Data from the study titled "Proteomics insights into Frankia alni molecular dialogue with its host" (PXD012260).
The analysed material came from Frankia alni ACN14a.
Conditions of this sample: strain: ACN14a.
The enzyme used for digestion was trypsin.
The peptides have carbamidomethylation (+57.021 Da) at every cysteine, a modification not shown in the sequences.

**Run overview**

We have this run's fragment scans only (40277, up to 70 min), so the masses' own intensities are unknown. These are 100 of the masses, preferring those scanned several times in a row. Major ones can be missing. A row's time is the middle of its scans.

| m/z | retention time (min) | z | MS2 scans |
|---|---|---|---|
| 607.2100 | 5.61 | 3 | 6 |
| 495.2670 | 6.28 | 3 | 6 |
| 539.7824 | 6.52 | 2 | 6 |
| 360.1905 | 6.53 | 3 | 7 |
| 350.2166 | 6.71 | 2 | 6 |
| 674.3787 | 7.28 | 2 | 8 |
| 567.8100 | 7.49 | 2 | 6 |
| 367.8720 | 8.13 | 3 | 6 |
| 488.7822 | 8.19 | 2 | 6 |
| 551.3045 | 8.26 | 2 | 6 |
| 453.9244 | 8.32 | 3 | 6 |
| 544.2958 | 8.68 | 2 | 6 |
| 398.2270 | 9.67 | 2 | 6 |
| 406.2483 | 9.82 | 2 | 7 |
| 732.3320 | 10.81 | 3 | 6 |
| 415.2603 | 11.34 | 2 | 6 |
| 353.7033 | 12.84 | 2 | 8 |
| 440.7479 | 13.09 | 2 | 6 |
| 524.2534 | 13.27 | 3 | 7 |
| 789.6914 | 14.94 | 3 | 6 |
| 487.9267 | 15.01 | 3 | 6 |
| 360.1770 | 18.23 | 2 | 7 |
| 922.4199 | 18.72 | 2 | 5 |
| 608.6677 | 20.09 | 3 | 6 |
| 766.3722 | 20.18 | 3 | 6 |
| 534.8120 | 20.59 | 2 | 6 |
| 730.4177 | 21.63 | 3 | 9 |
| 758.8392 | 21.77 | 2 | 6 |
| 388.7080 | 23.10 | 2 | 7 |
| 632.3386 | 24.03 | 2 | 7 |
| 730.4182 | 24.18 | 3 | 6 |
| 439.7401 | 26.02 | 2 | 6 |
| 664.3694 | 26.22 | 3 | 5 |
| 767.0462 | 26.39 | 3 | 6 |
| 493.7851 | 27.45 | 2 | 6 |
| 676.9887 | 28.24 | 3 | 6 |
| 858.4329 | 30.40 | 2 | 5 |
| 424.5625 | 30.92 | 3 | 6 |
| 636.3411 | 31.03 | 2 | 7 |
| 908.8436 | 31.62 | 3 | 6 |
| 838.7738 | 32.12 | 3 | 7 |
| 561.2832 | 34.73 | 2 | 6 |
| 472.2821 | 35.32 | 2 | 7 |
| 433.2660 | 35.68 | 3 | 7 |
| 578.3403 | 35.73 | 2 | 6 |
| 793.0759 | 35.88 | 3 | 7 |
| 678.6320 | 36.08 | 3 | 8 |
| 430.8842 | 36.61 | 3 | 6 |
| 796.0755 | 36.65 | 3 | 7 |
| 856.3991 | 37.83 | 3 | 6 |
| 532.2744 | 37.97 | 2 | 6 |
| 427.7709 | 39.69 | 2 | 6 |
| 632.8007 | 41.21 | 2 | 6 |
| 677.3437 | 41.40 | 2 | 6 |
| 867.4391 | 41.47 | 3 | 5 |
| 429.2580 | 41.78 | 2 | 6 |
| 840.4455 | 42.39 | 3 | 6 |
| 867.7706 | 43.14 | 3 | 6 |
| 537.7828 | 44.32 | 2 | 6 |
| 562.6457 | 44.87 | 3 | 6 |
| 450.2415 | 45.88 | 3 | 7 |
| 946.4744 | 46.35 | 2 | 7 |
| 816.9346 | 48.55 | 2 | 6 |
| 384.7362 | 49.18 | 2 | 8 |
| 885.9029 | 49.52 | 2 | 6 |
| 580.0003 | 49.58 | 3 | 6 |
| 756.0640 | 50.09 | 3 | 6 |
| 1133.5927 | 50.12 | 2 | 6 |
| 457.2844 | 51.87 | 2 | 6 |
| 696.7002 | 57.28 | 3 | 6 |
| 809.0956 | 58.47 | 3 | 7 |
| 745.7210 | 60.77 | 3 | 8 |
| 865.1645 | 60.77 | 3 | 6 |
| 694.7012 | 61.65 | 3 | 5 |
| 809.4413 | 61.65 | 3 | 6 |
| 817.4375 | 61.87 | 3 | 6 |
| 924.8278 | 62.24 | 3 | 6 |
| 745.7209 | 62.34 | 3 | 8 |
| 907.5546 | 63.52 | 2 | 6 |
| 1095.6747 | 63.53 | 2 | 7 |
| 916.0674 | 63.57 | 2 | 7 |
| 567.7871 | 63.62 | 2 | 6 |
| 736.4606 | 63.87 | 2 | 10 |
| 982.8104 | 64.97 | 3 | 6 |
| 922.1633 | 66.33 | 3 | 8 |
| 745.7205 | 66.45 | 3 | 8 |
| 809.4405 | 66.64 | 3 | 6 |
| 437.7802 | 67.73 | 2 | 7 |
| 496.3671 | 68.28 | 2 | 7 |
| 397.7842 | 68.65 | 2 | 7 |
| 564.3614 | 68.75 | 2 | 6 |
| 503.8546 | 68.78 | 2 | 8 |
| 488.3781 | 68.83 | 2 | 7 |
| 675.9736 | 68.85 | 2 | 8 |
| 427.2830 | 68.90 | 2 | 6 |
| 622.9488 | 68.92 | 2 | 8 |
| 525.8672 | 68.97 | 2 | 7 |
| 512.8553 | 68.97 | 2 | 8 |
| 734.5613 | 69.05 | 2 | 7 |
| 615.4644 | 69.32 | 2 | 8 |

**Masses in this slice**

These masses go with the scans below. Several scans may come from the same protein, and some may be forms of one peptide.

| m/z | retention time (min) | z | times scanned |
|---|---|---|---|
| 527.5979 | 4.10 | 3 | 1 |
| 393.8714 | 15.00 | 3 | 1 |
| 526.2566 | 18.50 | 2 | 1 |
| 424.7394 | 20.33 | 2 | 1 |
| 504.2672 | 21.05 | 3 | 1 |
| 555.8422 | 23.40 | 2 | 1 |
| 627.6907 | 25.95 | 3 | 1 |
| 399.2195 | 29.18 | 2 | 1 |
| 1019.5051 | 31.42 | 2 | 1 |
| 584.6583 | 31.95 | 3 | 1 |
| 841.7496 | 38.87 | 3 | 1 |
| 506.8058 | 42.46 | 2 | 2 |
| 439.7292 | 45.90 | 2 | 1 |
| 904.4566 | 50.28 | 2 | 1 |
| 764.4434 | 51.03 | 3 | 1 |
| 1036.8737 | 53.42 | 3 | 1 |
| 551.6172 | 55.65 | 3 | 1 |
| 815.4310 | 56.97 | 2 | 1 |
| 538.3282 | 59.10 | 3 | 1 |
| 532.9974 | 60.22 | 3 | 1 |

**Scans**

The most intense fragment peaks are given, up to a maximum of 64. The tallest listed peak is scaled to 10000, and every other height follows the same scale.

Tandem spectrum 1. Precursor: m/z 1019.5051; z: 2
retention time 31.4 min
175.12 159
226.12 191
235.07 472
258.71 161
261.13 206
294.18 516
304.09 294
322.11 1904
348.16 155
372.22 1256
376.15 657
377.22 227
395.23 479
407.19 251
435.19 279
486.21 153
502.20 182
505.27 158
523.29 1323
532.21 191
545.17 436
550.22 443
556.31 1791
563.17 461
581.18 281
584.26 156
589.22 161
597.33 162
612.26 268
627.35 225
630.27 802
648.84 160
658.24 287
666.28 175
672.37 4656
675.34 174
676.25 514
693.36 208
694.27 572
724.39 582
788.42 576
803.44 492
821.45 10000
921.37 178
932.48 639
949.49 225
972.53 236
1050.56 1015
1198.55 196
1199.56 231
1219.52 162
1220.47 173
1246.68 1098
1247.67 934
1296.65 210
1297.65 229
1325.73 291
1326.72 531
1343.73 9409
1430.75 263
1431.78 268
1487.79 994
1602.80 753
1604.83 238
Likeliest peptide: SSM[+15.9949]IDGSPPVTQPPAPSPQK at M+1 - high
Fragment matches: 372.22: y3, 556.31: y5, 627.35: y6, 724.39: y7, 821.45: y8, 949.49: y9, 1050.56: y10, 1246.68: y12, 1343.73: y13, 672.37: y13²⁺, 1430.75: y14, 1487.79: y15, 1602.80: y16, 322.11: b3, 435.19: b4, 550.22: b5, 694.27: b7, 803.44: y8-H2O, 932.48: y9-NH3, 1325.73: y13-H2O, 1326.72: y13-NH3, 304.09: b3-H2O, 532.21: b5-H2O, 589.22: b6-H2O, 630.27: b7-CH4SO, 676.25: b7-H2O, 1198.55: b12-H2O, 407.19: a4, 666.28: a7, 226.12: int QP, 235.07: int SM[+15.9949], 261.13: int M[+15.9949]I, 294.18: int PPV, 348.16: int SM[+15.9949]I, 376.15: int M[+15.9949]ID, 395.23: int PPVT, 523.29: int PPVTQ

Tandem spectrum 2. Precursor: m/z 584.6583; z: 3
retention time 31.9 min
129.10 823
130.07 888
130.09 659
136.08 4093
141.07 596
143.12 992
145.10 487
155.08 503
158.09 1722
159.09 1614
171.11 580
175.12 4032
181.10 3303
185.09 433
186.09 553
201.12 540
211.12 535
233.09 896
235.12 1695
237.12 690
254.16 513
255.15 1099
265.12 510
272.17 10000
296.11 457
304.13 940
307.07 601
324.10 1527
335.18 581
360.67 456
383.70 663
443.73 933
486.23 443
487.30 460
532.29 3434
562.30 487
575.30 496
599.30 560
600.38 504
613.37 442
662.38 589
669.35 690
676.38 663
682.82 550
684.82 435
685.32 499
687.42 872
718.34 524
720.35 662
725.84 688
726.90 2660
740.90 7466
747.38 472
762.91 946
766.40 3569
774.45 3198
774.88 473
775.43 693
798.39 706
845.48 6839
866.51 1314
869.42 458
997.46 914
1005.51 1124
Likeliest peptide: AREELMRPGVVIEPR - high
Fragment matches: 175.12: y1, 272.17: y2, 613.37: y5, 866.51: y8, 762.91: y13²⁺, 486.23: b4, 443.73: b7²⁺, 676.38: b12²⁺, 740.90: b13²⁺, 158.09: y1-NH3, 255.15: y2-NH3, 211.12: b2-NH3, 869.42: b7-NH3
Another precursor seems to contribute: YCASSLQAIR [z=2] - 324.10: b2, 487.30: y4, 600.38: y5, 774.45: y7, 845.48: y8, 1005.51: y9

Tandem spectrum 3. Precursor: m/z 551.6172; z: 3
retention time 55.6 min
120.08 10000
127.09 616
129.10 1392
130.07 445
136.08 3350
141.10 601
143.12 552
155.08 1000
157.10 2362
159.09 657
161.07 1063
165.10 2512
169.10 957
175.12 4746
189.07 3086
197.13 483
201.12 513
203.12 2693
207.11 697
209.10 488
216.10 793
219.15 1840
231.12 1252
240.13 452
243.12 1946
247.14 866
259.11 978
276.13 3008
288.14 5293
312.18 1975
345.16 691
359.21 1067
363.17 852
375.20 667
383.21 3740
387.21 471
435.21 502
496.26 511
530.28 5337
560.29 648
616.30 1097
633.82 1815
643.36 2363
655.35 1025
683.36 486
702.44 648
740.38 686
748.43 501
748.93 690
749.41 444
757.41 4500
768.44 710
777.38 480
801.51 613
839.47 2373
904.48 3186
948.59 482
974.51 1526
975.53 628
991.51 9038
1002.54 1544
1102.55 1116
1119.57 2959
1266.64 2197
Likeliest peptide: VGMVFQSFNLFAHR - high
Fragment matches: 175.12: y1, 312.18: y2, 383.21: y3, 530.28: y4, 643.36: y5, 757.41: y6, 904.48: y7, 991.51: y8, 496.26: y8²⁺, 1119.57: y9, 560.29: y9²⁺, 1266.64: y10, 633.82: y10²⁺, 683.36: y11²⁺, 157.10: b2, 288.14: b3, 387.21: b4, 740.38: y6-NH3, 1102.55: y9-NH3, 129.10: a2, 359.21: a4, 161.07: int GM-CO, 189.07: int GM, 203.12: int MV-CO, 209.10: int AH, 216.10: int QS, 219.15: int VF-CO, 231.12: int MV, 247.14: int VF, 276.13: int FQ, 345.16: int FQS-H2O, 363.17: int FQS, 375.20: int VFQ, 435.21: int GMVF, 120.08: F immonium

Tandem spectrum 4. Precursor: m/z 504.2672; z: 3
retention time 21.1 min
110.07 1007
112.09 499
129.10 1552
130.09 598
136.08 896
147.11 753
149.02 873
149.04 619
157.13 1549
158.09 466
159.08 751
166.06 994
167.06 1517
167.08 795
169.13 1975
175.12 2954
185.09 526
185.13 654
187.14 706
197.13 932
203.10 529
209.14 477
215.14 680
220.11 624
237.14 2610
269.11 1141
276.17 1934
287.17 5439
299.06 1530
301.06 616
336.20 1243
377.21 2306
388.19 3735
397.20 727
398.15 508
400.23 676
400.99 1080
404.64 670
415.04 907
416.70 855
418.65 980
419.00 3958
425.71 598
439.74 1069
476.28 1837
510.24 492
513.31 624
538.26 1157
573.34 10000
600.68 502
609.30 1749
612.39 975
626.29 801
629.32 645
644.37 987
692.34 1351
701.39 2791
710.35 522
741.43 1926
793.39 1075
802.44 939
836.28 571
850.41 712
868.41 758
Likeliest peptide: TLN[+0.9840]RM[+15.9949]HEVLPGAR - low; alternatively TLNRM[+15.9949]HEVLPGAR at M+1 - very low
Fragment matches (best match): 175.12: y1, 400.23: y4, 513.31: y5, 612.39: y6, 741.43: y7, 439.74: y8²⁺, 215.14: b2, 158.09: y1-NH3, 197.13: b2-H2O, 187.14: a2, 110.07: H immonium, 112.09: R-NH3 immonium

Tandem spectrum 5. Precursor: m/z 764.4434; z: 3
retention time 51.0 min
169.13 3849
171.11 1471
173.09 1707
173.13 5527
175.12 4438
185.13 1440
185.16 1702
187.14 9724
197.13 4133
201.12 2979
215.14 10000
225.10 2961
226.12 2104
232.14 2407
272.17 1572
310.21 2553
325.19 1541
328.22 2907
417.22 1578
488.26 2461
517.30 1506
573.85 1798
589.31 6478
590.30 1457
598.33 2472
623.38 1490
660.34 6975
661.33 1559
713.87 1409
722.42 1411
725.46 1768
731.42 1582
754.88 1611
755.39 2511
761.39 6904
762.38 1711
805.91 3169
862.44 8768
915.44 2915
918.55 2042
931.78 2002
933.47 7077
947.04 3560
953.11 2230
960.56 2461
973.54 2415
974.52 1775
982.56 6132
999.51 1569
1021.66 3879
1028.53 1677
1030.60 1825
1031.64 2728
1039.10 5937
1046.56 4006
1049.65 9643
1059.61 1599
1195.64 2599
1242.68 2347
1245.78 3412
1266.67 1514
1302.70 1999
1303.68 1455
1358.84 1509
Likeliest peptide: TLIAGLRPQVPVLATTATANQR - high
Fragment matches: 175.12: y1, 417.22: y3, 488.26: y4, 589.31: y5, 660.34: y6, 761.39: y7, 862.44: y8, 933.47: y9, 1046.56: y10, 1242.68: y12, 947.04: y18²⁺, 982.56: y19²⁺, 1039.10: y20²⁺, 215.14: b2, 328.22: b3, 725.46: b7, 1049.65: b10, 573.85: b11²⁺, 1245.78: b12, 623.38: b12²⁺, 1358.84: b13, 973.54: y19-H2O²⁺, 197.13: b2-H2O, 310.21: b3-H2O, 1031.64: b10-H2O, 187.14: a2, 1021.66: a10, 171.11: int GL, 173.09: int AT, 185.13: int IA, 226.12: int PQ, 325.19: int PQV

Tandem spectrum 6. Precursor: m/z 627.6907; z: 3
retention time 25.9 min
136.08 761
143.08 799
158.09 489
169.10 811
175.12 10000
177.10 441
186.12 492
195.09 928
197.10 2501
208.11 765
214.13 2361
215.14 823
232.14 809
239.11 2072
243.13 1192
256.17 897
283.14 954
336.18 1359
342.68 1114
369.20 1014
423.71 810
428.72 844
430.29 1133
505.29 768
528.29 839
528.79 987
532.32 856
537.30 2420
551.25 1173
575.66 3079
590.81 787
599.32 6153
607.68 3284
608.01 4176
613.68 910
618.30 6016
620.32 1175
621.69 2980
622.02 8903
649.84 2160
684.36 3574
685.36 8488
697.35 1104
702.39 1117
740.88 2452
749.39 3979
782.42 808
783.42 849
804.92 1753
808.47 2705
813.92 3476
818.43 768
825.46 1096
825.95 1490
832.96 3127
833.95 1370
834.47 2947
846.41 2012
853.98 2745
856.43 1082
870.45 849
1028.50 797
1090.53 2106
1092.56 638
Likeliest peptide: GRPAVVVEVRPGGEFRR - medium
Fragment matches: 175.12: y1, 818.43: y7, 537.30: y9²⁺, 834.47: y15²⁺, 214.13: b2, 808.47: b8, 532.32: b10²⁺, 702.39: b14²⁺, 853.98: b16²⁺, 158.09: y1-NH3, 528.29: y9-H2O²⁺, 528.79: y9-NH3²⁺, 825.46: y15-H2O²⁺, 825.95: y15-NH3²⁺, 197.10: b2-NH3, 232.14: b5-H2O²⁺, 621.69: prec-H2O³⁺, 622.02: prec-NH3³⁺

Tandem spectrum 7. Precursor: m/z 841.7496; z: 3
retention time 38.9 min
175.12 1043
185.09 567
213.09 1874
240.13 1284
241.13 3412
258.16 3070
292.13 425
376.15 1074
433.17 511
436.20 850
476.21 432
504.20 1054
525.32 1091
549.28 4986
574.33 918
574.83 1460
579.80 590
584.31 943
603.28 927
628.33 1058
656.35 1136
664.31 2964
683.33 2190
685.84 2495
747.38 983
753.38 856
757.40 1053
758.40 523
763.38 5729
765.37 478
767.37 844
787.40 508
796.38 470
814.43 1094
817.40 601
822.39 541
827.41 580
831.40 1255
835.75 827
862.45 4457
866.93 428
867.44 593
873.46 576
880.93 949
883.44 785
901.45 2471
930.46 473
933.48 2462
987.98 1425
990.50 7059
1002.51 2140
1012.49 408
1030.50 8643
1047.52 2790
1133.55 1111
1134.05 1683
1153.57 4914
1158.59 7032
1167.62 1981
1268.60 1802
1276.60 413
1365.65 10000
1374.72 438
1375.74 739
Likeliest peptide: TRPGIMTGSEKPDYGAVVDICTR - high
Fragment matches: 175.12: y1, 436.20: y3, 549.28: y4, 664.31: y5, 763.38: y6, 862.45: y7, 933.48: y8, 990.50: y9, 1153.57: y10, 1268.60: y11, 1365.65: y12, 683.33: y12²⁺, 747.38: y13²⁺, 1133.55: y21²⁺, 258.16: b2, 525.32: b5, 656.35: b6, 757.40: b7, 814.43: b8, 901.45: b9, 1030.50: b10, 1158.59: b11, 579.80: b11²⁺, 628.33: b12²⁺, 685.84: b13²⁺, 767.37: b14²⁺, 831.40: b16²⁺, 880.93: b17²⁺, 987.98: b19²⁺, 241.13: b2-NH3, 883.44: b9-H2O, 1012.49: b10-H2O, 873.46: a9, 1002.51: a10, 835.75: prec-H2O³⁺, 185.09: int PD-CO, 213.09: int PD, 292.13: int YGA, 376.15: int PDY, 433.17: int PDYG, 603.28: int PDYGAV, 1134.05: y21²⁺ isotope

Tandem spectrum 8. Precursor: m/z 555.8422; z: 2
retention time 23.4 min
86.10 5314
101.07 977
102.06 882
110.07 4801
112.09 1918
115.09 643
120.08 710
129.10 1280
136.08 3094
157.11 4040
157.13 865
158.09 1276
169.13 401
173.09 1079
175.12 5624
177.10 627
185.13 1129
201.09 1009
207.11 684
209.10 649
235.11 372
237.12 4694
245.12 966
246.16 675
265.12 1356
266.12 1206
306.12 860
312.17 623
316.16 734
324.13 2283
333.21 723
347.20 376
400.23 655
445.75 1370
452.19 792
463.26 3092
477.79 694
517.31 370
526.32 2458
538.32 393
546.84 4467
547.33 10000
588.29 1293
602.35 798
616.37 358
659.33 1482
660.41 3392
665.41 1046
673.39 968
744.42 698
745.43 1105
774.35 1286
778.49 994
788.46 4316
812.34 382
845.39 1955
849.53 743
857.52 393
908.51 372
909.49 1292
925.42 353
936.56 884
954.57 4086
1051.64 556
Likeliest peptide: RPAAVVAIASR - high
Fragment matches: 175.12: y1, 517.31: y5, 616.37: y6, 857.52: y9, 954.57: y10, 477.79: y10²⁺, 665.41: b7, 333.21: b7²⁺, 778.49: b8, 849.53: b9, 936.56: b10, 157.11: y1-H2O, 158.09: y1-NH3, 245.12: y2-NH3, 316.16: y3-NH3, 546.84: prec-H2O²⁺, 547.33: prec-NH3²⁺, 86.10: L/I immonium, 112.09: R-NH3 immonium
Another precursor seems to contribute: TYADAGMAPGR [z=2] - 265.12: b2, 400.23: y4, 588.29: y6, 659.33: y7, 774.35: y8, 845.39: y9

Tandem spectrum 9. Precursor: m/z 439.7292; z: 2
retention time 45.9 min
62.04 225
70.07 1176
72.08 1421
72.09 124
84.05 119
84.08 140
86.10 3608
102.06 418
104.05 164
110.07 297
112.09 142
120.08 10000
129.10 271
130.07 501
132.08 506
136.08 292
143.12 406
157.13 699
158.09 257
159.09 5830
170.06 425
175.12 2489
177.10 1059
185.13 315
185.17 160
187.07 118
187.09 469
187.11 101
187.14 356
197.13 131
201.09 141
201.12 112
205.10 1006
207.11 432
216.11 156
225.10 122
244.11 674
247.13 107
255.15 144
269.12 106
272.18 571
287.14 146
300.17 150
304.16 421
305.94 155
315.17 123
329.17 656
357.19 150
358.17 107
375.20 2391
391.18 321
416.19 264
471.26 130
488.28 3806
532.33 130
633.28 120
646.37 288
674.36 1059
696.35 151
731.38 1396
Likeliest peptide: FGWLAER - high
Fragment matches: 175.12: y1, 304.16: y2, 375.20: y3, 488.28: y4, 674.36: y5, 731.38: y6, 205.10: b2, 391.18: b3, 158.09: y1-NH3, 287.14: y2-NH3, 357.19: y3-H2O, 358.17: y3-NH3, 471.26: y4-NH3, 329.17: y5-NH3²⁺, 187.09: b2-H2O, 177.10: a2, 157.13: int LA-CO, 185.13: int LA, 201.09: int AE, 216.11: int GW-CO, 244.11: int GW, 272.18: int WL-CO, 300.17: int WL, 84.05: E-H2O immonium, 86.10: L/I immonium, 102.06: E immonium, 112.09: R-NH3 immonium, 120.08: F immonium, 159.09: W immonium

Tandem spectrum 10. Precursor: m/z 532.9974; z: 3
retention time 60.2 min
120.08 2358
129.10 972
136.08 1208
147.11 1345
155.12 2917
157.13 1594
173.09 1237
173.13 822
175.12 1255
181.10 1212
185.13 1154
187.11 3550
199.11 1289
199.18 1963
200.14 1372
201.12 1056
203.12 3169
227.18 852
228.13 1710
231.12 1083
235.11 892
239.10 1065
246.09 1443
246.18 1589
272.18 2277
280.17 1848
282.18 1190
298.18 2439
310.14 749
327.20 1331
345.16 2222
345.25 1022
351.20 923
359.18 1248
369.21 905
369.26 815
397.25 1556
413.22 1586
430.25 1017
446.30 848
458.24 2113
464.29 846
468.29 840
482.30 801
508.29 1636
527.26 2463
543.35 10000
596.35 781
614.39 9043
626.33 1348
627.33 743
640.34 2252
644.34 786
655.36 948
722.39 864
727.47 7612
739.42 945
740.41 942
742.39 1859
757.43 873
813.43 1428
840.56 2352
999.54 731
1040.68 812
Likeliest peptide: VMNLVSLLIAPTVVK - high
Fragment matches: 147.11: y1, 246.18: y2, 345.25: y3, 173.13: y3²⁺, 446.30: y4, 543.35: y5, 272.18: y5²⁺, 614.39: y6, 727.47: y7, 840.56: y8, 1040.68: y10, 231.12: b2, 345.16: b3, 458.24: b4, 644.34: b6, 757.43: b7, 129.10: y1-H2O, 626.33: b6-H2O, 739.42: b7-H2O, 740.41: b7-NH3, 203.12: a2, 430.25: a4, 157.13: int IA-CO, 181.10: int PT-H2O, 185.13: int IA, 187.11: int VS, 199.11: int PT, 199.18: int LL-CO, 200.14: int NL-CO, 201.12: int SL, 227.18: int LL, 228.13: int NL, 246.09: int MN, 280.17: int PTV-H2O, 282.18: int IAP, 298.18: int PTV, 327.20: int NLV, 359.18: int MNL, 397.25: int PTVV

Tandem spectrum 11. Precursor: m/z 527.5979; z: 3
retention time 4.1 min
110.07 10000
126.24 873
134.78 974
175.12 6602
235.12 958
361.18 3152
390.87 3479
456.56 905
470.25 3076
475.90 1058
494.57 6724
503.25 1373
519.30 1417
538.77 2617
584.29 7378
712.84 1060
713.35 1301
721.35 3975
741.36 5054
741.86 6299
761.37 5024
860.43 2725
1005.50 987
Likeliest peptide: VGGGPHAGQVHNSAHR - high
Fragment matches: 175.12: y1, 470.25: y4, 584.29: y5, 721.35: y6, 361.18: y6²⁺, 1005.50: y9, 503.25: y9²⁺, 538.77: y10²⁺, 456.56: y13³⁺, 712.84: y14²⁺, 741.36: y15²⁺, 494.57: y15³⁺, 761.37: b9, 860.43: b10, 235.12: int PH, 110.07: H immonium, 713.35: y14²⁺ isotope, 741.86: y15²⁺ isotope

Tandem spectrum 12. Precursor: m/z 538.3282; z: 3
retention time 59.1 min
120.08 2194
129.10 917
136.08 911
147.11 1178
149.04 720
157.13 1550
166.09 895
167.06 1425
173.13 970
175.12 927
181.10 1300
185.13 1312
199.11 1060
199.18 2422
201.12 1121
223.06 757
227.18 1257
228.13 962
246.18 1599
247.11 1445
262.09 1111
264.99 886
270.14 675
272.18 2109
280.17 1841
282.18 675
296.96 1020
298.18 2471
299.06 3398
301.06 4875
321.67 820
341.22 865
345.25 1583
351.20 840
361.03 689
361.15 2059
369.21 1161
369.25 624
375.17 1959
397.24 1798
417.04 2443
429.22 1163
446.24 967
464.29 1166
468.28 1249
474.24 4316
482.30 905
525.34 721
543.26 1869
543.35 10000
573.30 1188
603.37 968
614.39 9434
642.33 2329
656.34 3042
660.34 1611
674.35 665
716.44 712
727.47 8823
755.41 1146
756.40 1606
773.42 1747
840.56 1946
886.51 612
Relative to scan 10, the neutral mass is about 15.99 Da heavier. Shared peaks include scan 10's y2, y3, y3²⁺, y5, y5²⁺, y6, y7 and y8. Shifted by that mass: scan 10's b2 to 247.11, b3 to 361.15, b4 to 474.24, b6 to 660.34, b7 to 773.42.
Likeliest peptide: VM[+15.9949]NLVSLLIAPTVVK - high
Fragment matches: 147.11: y1, 246.18: y2, 345.25: y3, 173.13: y3²⁺, 543.35: y5, 272.18: y5²⁺, 614.39: y6, 727.47: y7, 840.56: y8, 247.11: b2, 361.15: b3, 474.24: b4, 573.30: b5, 660.34: b6, 773.42: b7, 886.51: b8, 129.10: y1-H2O, 525.34: y5-H2O, 642.33: b6-H2O, 755.41: b7-H2O, 756.40: b7-NH3, 157.13: int IA-CO, 181.10: int PT-H2O, 185.13: int IA, 199.11: int PT, 199.18: int LL-CO, 201.12: int SL, 227.18: int LL, 228.13: int NL, 262.09: int M[+15.9949]N, 270.14: int APT, 280.17: int PTV-H2O, 282.18: int IAP, 298.18: int PTV, 375.17: int M[+15.9949]NL, 397.24: int PTVV

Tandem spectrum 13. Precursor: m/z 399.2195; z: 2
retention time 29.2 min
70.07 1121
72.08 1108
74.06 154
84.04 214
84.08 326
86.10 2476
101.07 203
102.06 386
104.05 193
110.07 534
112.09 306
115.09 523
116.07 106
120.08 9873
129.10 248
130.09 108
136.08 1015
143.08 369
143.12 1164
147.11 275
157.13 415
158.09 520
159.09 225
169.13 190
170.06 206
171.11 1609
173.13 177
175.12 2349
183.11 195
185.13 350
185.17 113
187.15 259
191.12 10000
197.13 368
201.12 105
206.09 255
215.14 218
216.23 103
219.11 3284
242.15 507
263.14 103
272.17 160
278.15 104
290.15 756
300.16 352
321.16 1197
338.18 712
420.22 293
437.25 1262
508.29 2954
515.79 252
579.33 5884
Likeliest peptide: AFAAVYR - high
Fragment matches: 175.12: y1, 338.18: y2, 437.25: y3, 508.29: y4, 579.33: y5, 219.11: b2, 290.15: b3, 158.09: y1-NH3, 321.16: y2-NH3, 420.22: y3-NH3, 191.12: a2, 115.09: int AA-CO, 143.08: int AA, 143.12: int AV-CO, 171.11: int AV, 242.15: int AAV, 263.14: int VY, 72.08: V immonium, 112.09: R-NH3 immonium, 120.08: F immonium, 136.08: Y immonium

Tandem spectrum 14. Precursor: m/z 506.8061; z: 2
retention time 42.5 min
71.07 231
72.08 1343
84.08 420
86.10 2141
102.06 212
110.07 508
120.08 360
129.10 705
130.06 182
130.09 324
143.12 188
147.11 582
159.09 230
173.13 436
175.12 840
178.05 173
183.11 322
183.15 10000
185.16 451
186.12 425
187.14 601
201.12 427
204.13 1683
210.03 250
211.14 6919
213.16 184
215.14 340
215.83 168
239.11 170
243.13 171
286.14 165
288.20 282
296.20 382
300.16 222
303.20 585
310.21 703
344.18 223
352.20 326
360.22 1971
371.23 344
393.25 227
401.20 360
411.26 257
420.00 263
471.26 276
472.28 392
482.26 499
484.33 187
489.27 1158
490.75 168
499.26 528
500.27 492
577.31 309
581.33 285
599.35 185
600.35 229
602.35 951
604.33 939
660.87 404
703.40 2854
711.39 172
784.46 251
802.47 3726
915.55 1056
Likeliest peptide: PLVTLEGVGK - high
Fragment matches: 147.11: y1, 204.13: y2, 303.20: y3, 360.22: y4, 489.27: y5, 602.35: y6, 703.40: y7, 802.47: y8, 915.55: y9, 211.14: b2, 310.21: b3, 411.26: b4, 129.10: y1-H2O, 130.09: y1-NH3, 186.12: y2-H2O, 471.26: y5-H2O, 784.46: y8-H2O, 393.25: b4-H2O, 183.15: a2, 173.13: int VT-CO, 183.11: int VT-H2O, 185.16: int LV-CO, 187.14: int TL-CO, 201.12: int VT, 213.16: int LV, 215.14: int TL, 243.13: int LE, 286.14: int EGV, 300.16: int LEG, 344.18: int TLE, 401.20: int TLEG, 72.08: V immonium, 84.08: K-NH3 immonium, 86.10: L/I immonium, 102.06: E immonium

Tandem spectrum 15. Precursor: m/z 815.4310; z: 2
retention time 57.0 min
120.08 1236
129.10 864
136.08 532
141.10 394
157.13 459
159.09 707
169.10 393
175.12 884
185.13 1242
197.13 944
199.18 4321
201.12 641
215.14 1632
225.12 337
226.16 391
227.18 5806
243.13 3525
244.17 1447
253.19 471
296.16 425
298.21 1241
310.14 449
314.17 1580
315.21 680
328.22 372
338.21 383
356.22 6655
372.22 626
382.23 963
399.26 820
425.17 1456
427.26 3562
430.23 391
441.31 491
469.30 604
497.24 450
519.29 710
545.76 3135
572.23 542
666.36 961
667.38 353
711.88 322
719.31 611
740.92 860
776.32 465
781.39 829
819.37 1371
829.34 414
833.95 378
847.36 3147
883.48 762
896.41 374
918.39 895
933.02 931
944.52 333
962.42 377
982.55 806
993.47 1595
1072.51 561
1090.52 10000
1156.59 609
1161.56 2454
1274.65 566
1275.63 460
Likeliest peptide: ILEIAPPDDFFGAPK - high
Fragment matches: 244.17: y2, 315.21: y3, 372.22: y4, 519.29: y5, 666.36: y6, 781.39: y7, 896.41: y8, 993.47: y9, 497.24: y9²⁺, 1090.52: y10, 545.76: y10²⁺, 1161.56: y11, 1274.65: y12, 227.18: b2, 356.22: b3, 469.30: b4, 129.10: y1-H2O, 226.16: y2-H2O, 1072.51: y10-H2O, 338.21: b3-H2O, 199.18: a2, 328.22: a3, 441.31: a4, 141.10: int AP-CO, 157.13: int IA-CO, 169.10: int AP, 185.13: int IA, 215.14: int LE-CO, 225.12: int LE-H2O, 243.13: int LE, 296.16: int EIA-H2O, 310.14: int PPD, 314.17: int EIA, 425.17: int PPDD, 427.26: int LEIA, 572.23: int PPDDF, 719.31: int PPDDFF, 120.08: F immonium

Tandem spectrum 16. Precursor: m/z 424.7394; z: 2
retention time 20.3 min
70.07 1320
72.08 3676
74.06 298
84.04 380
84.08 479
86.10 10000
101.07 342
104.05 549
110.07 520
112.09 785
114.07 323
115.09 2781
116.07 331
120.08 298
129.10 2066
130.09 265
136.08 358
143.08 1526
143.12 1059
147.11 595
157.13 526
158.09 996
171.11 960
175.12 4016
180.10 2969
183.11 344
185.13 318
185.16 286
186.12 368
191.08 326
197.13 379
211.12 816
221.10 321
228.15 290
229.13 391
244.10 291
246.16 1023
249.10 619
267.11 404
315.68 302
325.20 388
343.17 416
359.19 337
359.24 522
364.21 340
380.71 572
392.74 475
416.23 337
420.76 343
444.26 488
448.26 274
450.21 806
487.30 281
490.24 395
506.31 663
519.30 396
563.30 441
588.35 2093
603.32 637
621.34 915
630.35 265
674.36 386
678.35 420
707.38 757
Likeliest peptide: ARDFLAR - high
Fragment matches: 175.12: y1, 246.16: y2, 359.24: y3, 506.31: y4, 621.34: y5, 228.15: b2, 343.17: b3, 490.24: b4, 603.32: b5, 674.36: b6, 158.09: y1-NH3, 229.13: y2-NH3, 380.71: y6-NH3²⁺, 211.12: b2-NH3, 416.23: prec-NH3²⁺, 86.10: L/I immonium, 112.09: R-NH3 immonium, 120.08: F immonium

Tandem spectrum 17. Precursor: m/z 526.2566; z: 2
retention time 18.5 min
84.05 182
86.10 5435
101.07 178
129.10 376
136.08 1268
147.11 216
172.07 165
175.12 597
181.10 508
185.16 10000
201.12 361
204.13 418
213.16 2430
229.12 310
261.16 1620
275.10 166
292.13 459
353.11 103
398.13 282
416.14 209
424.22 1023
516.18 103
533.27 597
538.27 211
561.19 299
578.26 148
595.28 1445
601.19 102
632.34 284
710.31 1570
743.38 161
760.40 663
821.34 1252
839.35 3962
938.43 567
Likeliest peptide: LVEDGNYGGK - high
Fragment matches: 147.11: y1, 204.13: y2, 261.16: y3, 424.22: y4, 538.27: y5, 595.28: y6, 710.31: y7, 839.35: y8, 938.43: y9, 213.16: b2, 129.10: y1-H2O, 578.26: y6-NH3, 821.34: y8-H2O, 185.16: a2, 172.07: int GN, 201.12: int VE-CO, 229.12: int VE, 416.14: int EDGN, 84.05: E-H2O immonium, 86.10: L/I immonium, 136.08: Y immonium

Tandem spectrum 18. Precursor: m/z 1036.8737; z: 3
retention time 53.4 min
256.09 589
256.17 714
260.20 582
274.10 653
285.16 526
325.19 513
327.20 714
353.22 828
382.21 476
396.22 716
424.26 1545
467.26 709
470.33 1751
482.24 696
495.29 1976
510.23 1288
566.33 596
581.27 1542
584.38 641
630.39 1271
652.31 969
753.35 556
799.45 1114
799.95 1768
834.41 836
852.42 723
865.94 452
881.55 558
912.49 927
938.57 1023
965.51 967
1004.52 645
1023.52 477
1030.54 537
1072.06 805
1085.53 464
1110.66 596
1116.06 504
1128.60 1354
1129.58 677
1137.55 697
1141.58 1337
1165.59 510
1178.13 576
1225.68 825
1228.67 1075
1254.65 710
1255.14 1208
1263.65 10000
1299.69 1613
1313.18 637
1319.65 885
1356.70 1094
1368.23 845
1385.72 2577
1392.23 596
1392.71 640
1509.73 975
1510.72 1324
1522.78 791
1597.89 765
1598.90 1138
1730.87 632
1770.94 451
Likeliest peptide: GSEVHAATVIGDTVGDPFKDTAGPSINPLLK at M+2 - high
Fragment matches: 260.20: y2, 470.33: y4, 584.38: y5, 881.55: y8, 938.57: y9, 1110.66: y11, 1225.68: y12, 1597.89: y15, 799.45: y15²⁺, 274.10: b3, 510.23: b5, 581.27: b6, 652.31: b7, 753.35: b8, 852.42: b9, 965.51: b10, 1137.55: b12, 1509.73: b16, 256.09: b3-H2O, 834.41: b9-H2O, 1004.52: b11-H2O, 1319.65: b14-H2O, 482.24: a5, 1030.54: prec-NH3³⁺, 325.19: int INP, 799.95: y15²⁺ isotope, 1510.72: b16 isotope, 1598.90: y15 isotope

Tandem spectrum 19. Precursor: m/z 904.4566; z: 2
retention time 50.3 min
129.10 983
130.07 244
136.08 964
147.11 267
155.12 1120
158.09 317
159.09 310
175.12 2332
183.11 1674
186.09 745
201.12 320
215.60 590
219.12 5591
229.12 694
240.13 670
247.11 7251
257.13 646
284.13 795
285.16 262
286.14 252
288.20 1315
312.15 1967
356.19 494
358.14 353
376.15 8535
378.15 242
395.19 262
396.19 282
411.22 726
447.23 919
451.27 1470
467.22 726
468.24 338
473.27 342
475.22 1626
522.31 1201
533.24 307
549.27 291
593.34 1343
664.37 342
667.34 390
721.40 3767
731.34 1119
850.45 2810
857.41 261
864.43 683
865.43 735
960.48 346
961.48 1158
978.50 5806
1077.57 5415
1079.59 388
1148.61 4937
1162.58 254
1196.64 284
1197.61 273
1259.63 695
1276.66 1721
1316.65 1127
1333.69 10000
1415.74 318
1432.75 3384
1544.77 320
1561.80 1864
Likeliest peptide: M[+15.9949]VEVGQAVQEGAAAYLR - high
Fragment matches: 175.12: y1, 288.20: y2, 451.27: y3, 522.31: y4, 593.34: y5, 664.37: y6, 721.40: y7, 850.45: y8, 978.50: y9, 1077.57: y10, 1148.61: y11, 1276.66: y12, 1333.69: y13, 667.34: y13²⁺, 1432.75: y14, 1561.80: y15, 247.11: b2, 376.15: b3, 475.22: b4, 731.34: b7, 158.09: y1-NH3, 960.48: y9-H2O, 961.48: y9-NH3, 1259.63: y12-NH3, 1316.65: y13-NH3, 1415.74: y14-NH3, 1544.77: y15-NH3, 183.11: b2-CH4SO, 312.15: b3-CH4SO, 358.14: b3-H2O, 411.22: b4-CH4SO, 468.24: b5-CH4SO, 219.12: a2, 447.23: a4, 186.09: int GQ, 201.12: int VE-CO, 229.12: int VE, 257.13: int GQA, 285.16: int VGQ, 286.14: int EVG, 356.19: int VGQA, 136.08: Y immonium

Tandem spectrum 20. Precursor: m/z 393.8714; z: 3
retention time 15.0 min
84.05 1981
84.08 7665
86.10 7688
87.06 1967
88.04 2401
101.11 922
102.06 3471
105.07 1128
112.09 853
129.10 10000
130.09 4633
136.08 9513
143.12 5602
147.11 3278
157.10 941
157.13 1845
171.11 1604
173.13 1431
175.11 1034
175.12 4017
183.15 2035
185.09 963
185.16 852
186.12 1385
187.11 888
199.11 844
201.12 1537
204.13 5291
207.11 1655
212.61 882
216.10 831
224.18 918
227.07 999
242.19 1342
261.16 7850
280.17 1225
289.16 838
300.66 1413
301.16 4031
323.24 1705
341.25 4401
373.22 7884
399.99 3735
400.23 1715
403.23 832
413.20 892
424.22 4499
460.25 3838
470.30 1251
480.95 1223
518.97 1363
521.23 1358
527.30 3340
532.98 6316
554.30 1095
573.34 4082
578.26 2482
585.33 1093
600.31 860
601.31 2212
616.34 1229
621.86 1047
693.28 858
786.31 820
Relative to scan 17, the neutral mass is about 128.09 Da heavier. Shared peaks include that scan's y1, y2, y3 and y4. Moved by the same mass: that scan's b2 to 341.25 (b3 here).
Likeliest peptide: KLVEDGNYGGK - high
Fragment matches: 147.11: y1, 204.13: y2, 261.16: y3, 424.22: y4, 212.61: y4²⁺, 242.19: b2, 341.25: b3, 470.30: b4, 585.33: b5, 129.10: y1-H2O, 130.09: y1-NH3, 186.12: y2-H2O, 521.23: y5-NH3, 578.26: y6-NH3, 693.28: y7-NH3, 224.18: b2-H2O, 323.24: b3-H2O, 101.11: a1, 84.05: E-H2O immonium, 84.08: K-NH3 immonium, 86.10: L/I immonium, 87.06: N immonium, 88.04: D immonium, 102.06: E immonium, 136.08: Y immonium

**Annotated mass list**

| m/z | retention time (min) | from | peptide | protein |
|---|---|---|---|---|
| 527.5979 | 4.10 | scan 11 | VGGGPHAGQVHNSAHR | DNA 3'-5' helicase (Q0RRH2) |
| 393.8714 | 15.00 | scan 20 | KLVEDGNYGGK | hppA |
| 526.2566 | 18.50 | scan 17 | LVEDGNYGGK | hppA |
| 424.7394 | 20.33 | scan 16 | ARDFLAR | gluA |
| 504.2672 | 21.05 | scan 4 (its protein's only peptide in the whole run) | TLN[+0.9840]RM[+15.9949]HEVLPGAR (uncertain) | pstB (rests on one peptide) |
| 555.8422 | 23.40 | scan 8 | RPAAVVAIASR | DNA 3'-5' helicase (Q0RRH2) |
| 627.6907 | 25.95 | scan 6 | GRPAVVVEVRPGGEFRR (uncertain) | Uncharacterized protein (Q0RB05), if the peptide is right |
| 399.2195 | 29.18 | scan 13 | AFAAVYR | Uncharacterized protein (Q0RB05) |
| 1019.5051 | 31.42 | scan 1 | SSM[+15.9949]IDGSPPVTQPPAPSPQK at M+1 | hppA |
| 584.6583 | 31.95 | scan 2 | AREELMRPGVVIEPR | DNA 3'-5' helicase (Q0RRH2) |
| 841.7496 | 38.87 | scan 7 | TRPGIMTGSEKPDYGAVVDICTR | hppA |
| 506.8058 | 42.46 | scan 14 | PLVTLEGVGK | gluA |
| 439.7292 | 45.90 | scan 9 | FGWLAER | DNA 3'-5' helicase (Q0RRH2) |
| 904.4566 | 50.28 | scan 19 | M[+15.9949]VEVGQAVQEGAAAYLR | hppA |
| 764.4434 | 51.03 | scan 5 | TLIAGLRPQVPVLATTATANQR | DNA 3'-5' helicase (Q0RRH2) |
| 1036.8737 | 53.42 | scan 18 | GSEVHAATVIGDTVGDPFKDTAGPSINPLLK at M+2 | hppA |
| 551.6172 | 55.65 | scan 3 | VGMVFQSFNLFAHR | gluA |
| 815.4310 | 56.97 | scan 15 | ILEIAPPDDFFGAPK | gluA |
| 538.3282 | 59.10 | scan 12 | VM[+15.9949]NLVSLLIAPTVVK | hppA |
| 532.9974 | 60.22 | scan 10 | VMNLVSLLIAPTVVK | hppA |

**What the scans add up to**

- Scans 1, 7, 10, 12, 17, 18, 19 and 20: 7 peptides of K(+)-insensitive pyrophosphate-energized proton pump (hppA, Q0RBI5). These scans cover residues 29-45, 560-582, 641-697 and 731-750 of its 753 residues.
- Scans 2, 5, 8, 9 and 11: 5 peptides of DNA 3'-5' helicase (FRAAL1185, Q0RRH2). These scans cover residues 194-215, 280-286, 544-558, 650-660 and 688-703 of its 766 residues.
- Scans 3, 14, 15 and 16: 4 peptides of ABC-type polar-amino-acid transporter (gluA, Q0RDX1). These scans cover residues 2-11, 81-94, 216-230 and 234-240 of its 244 residues.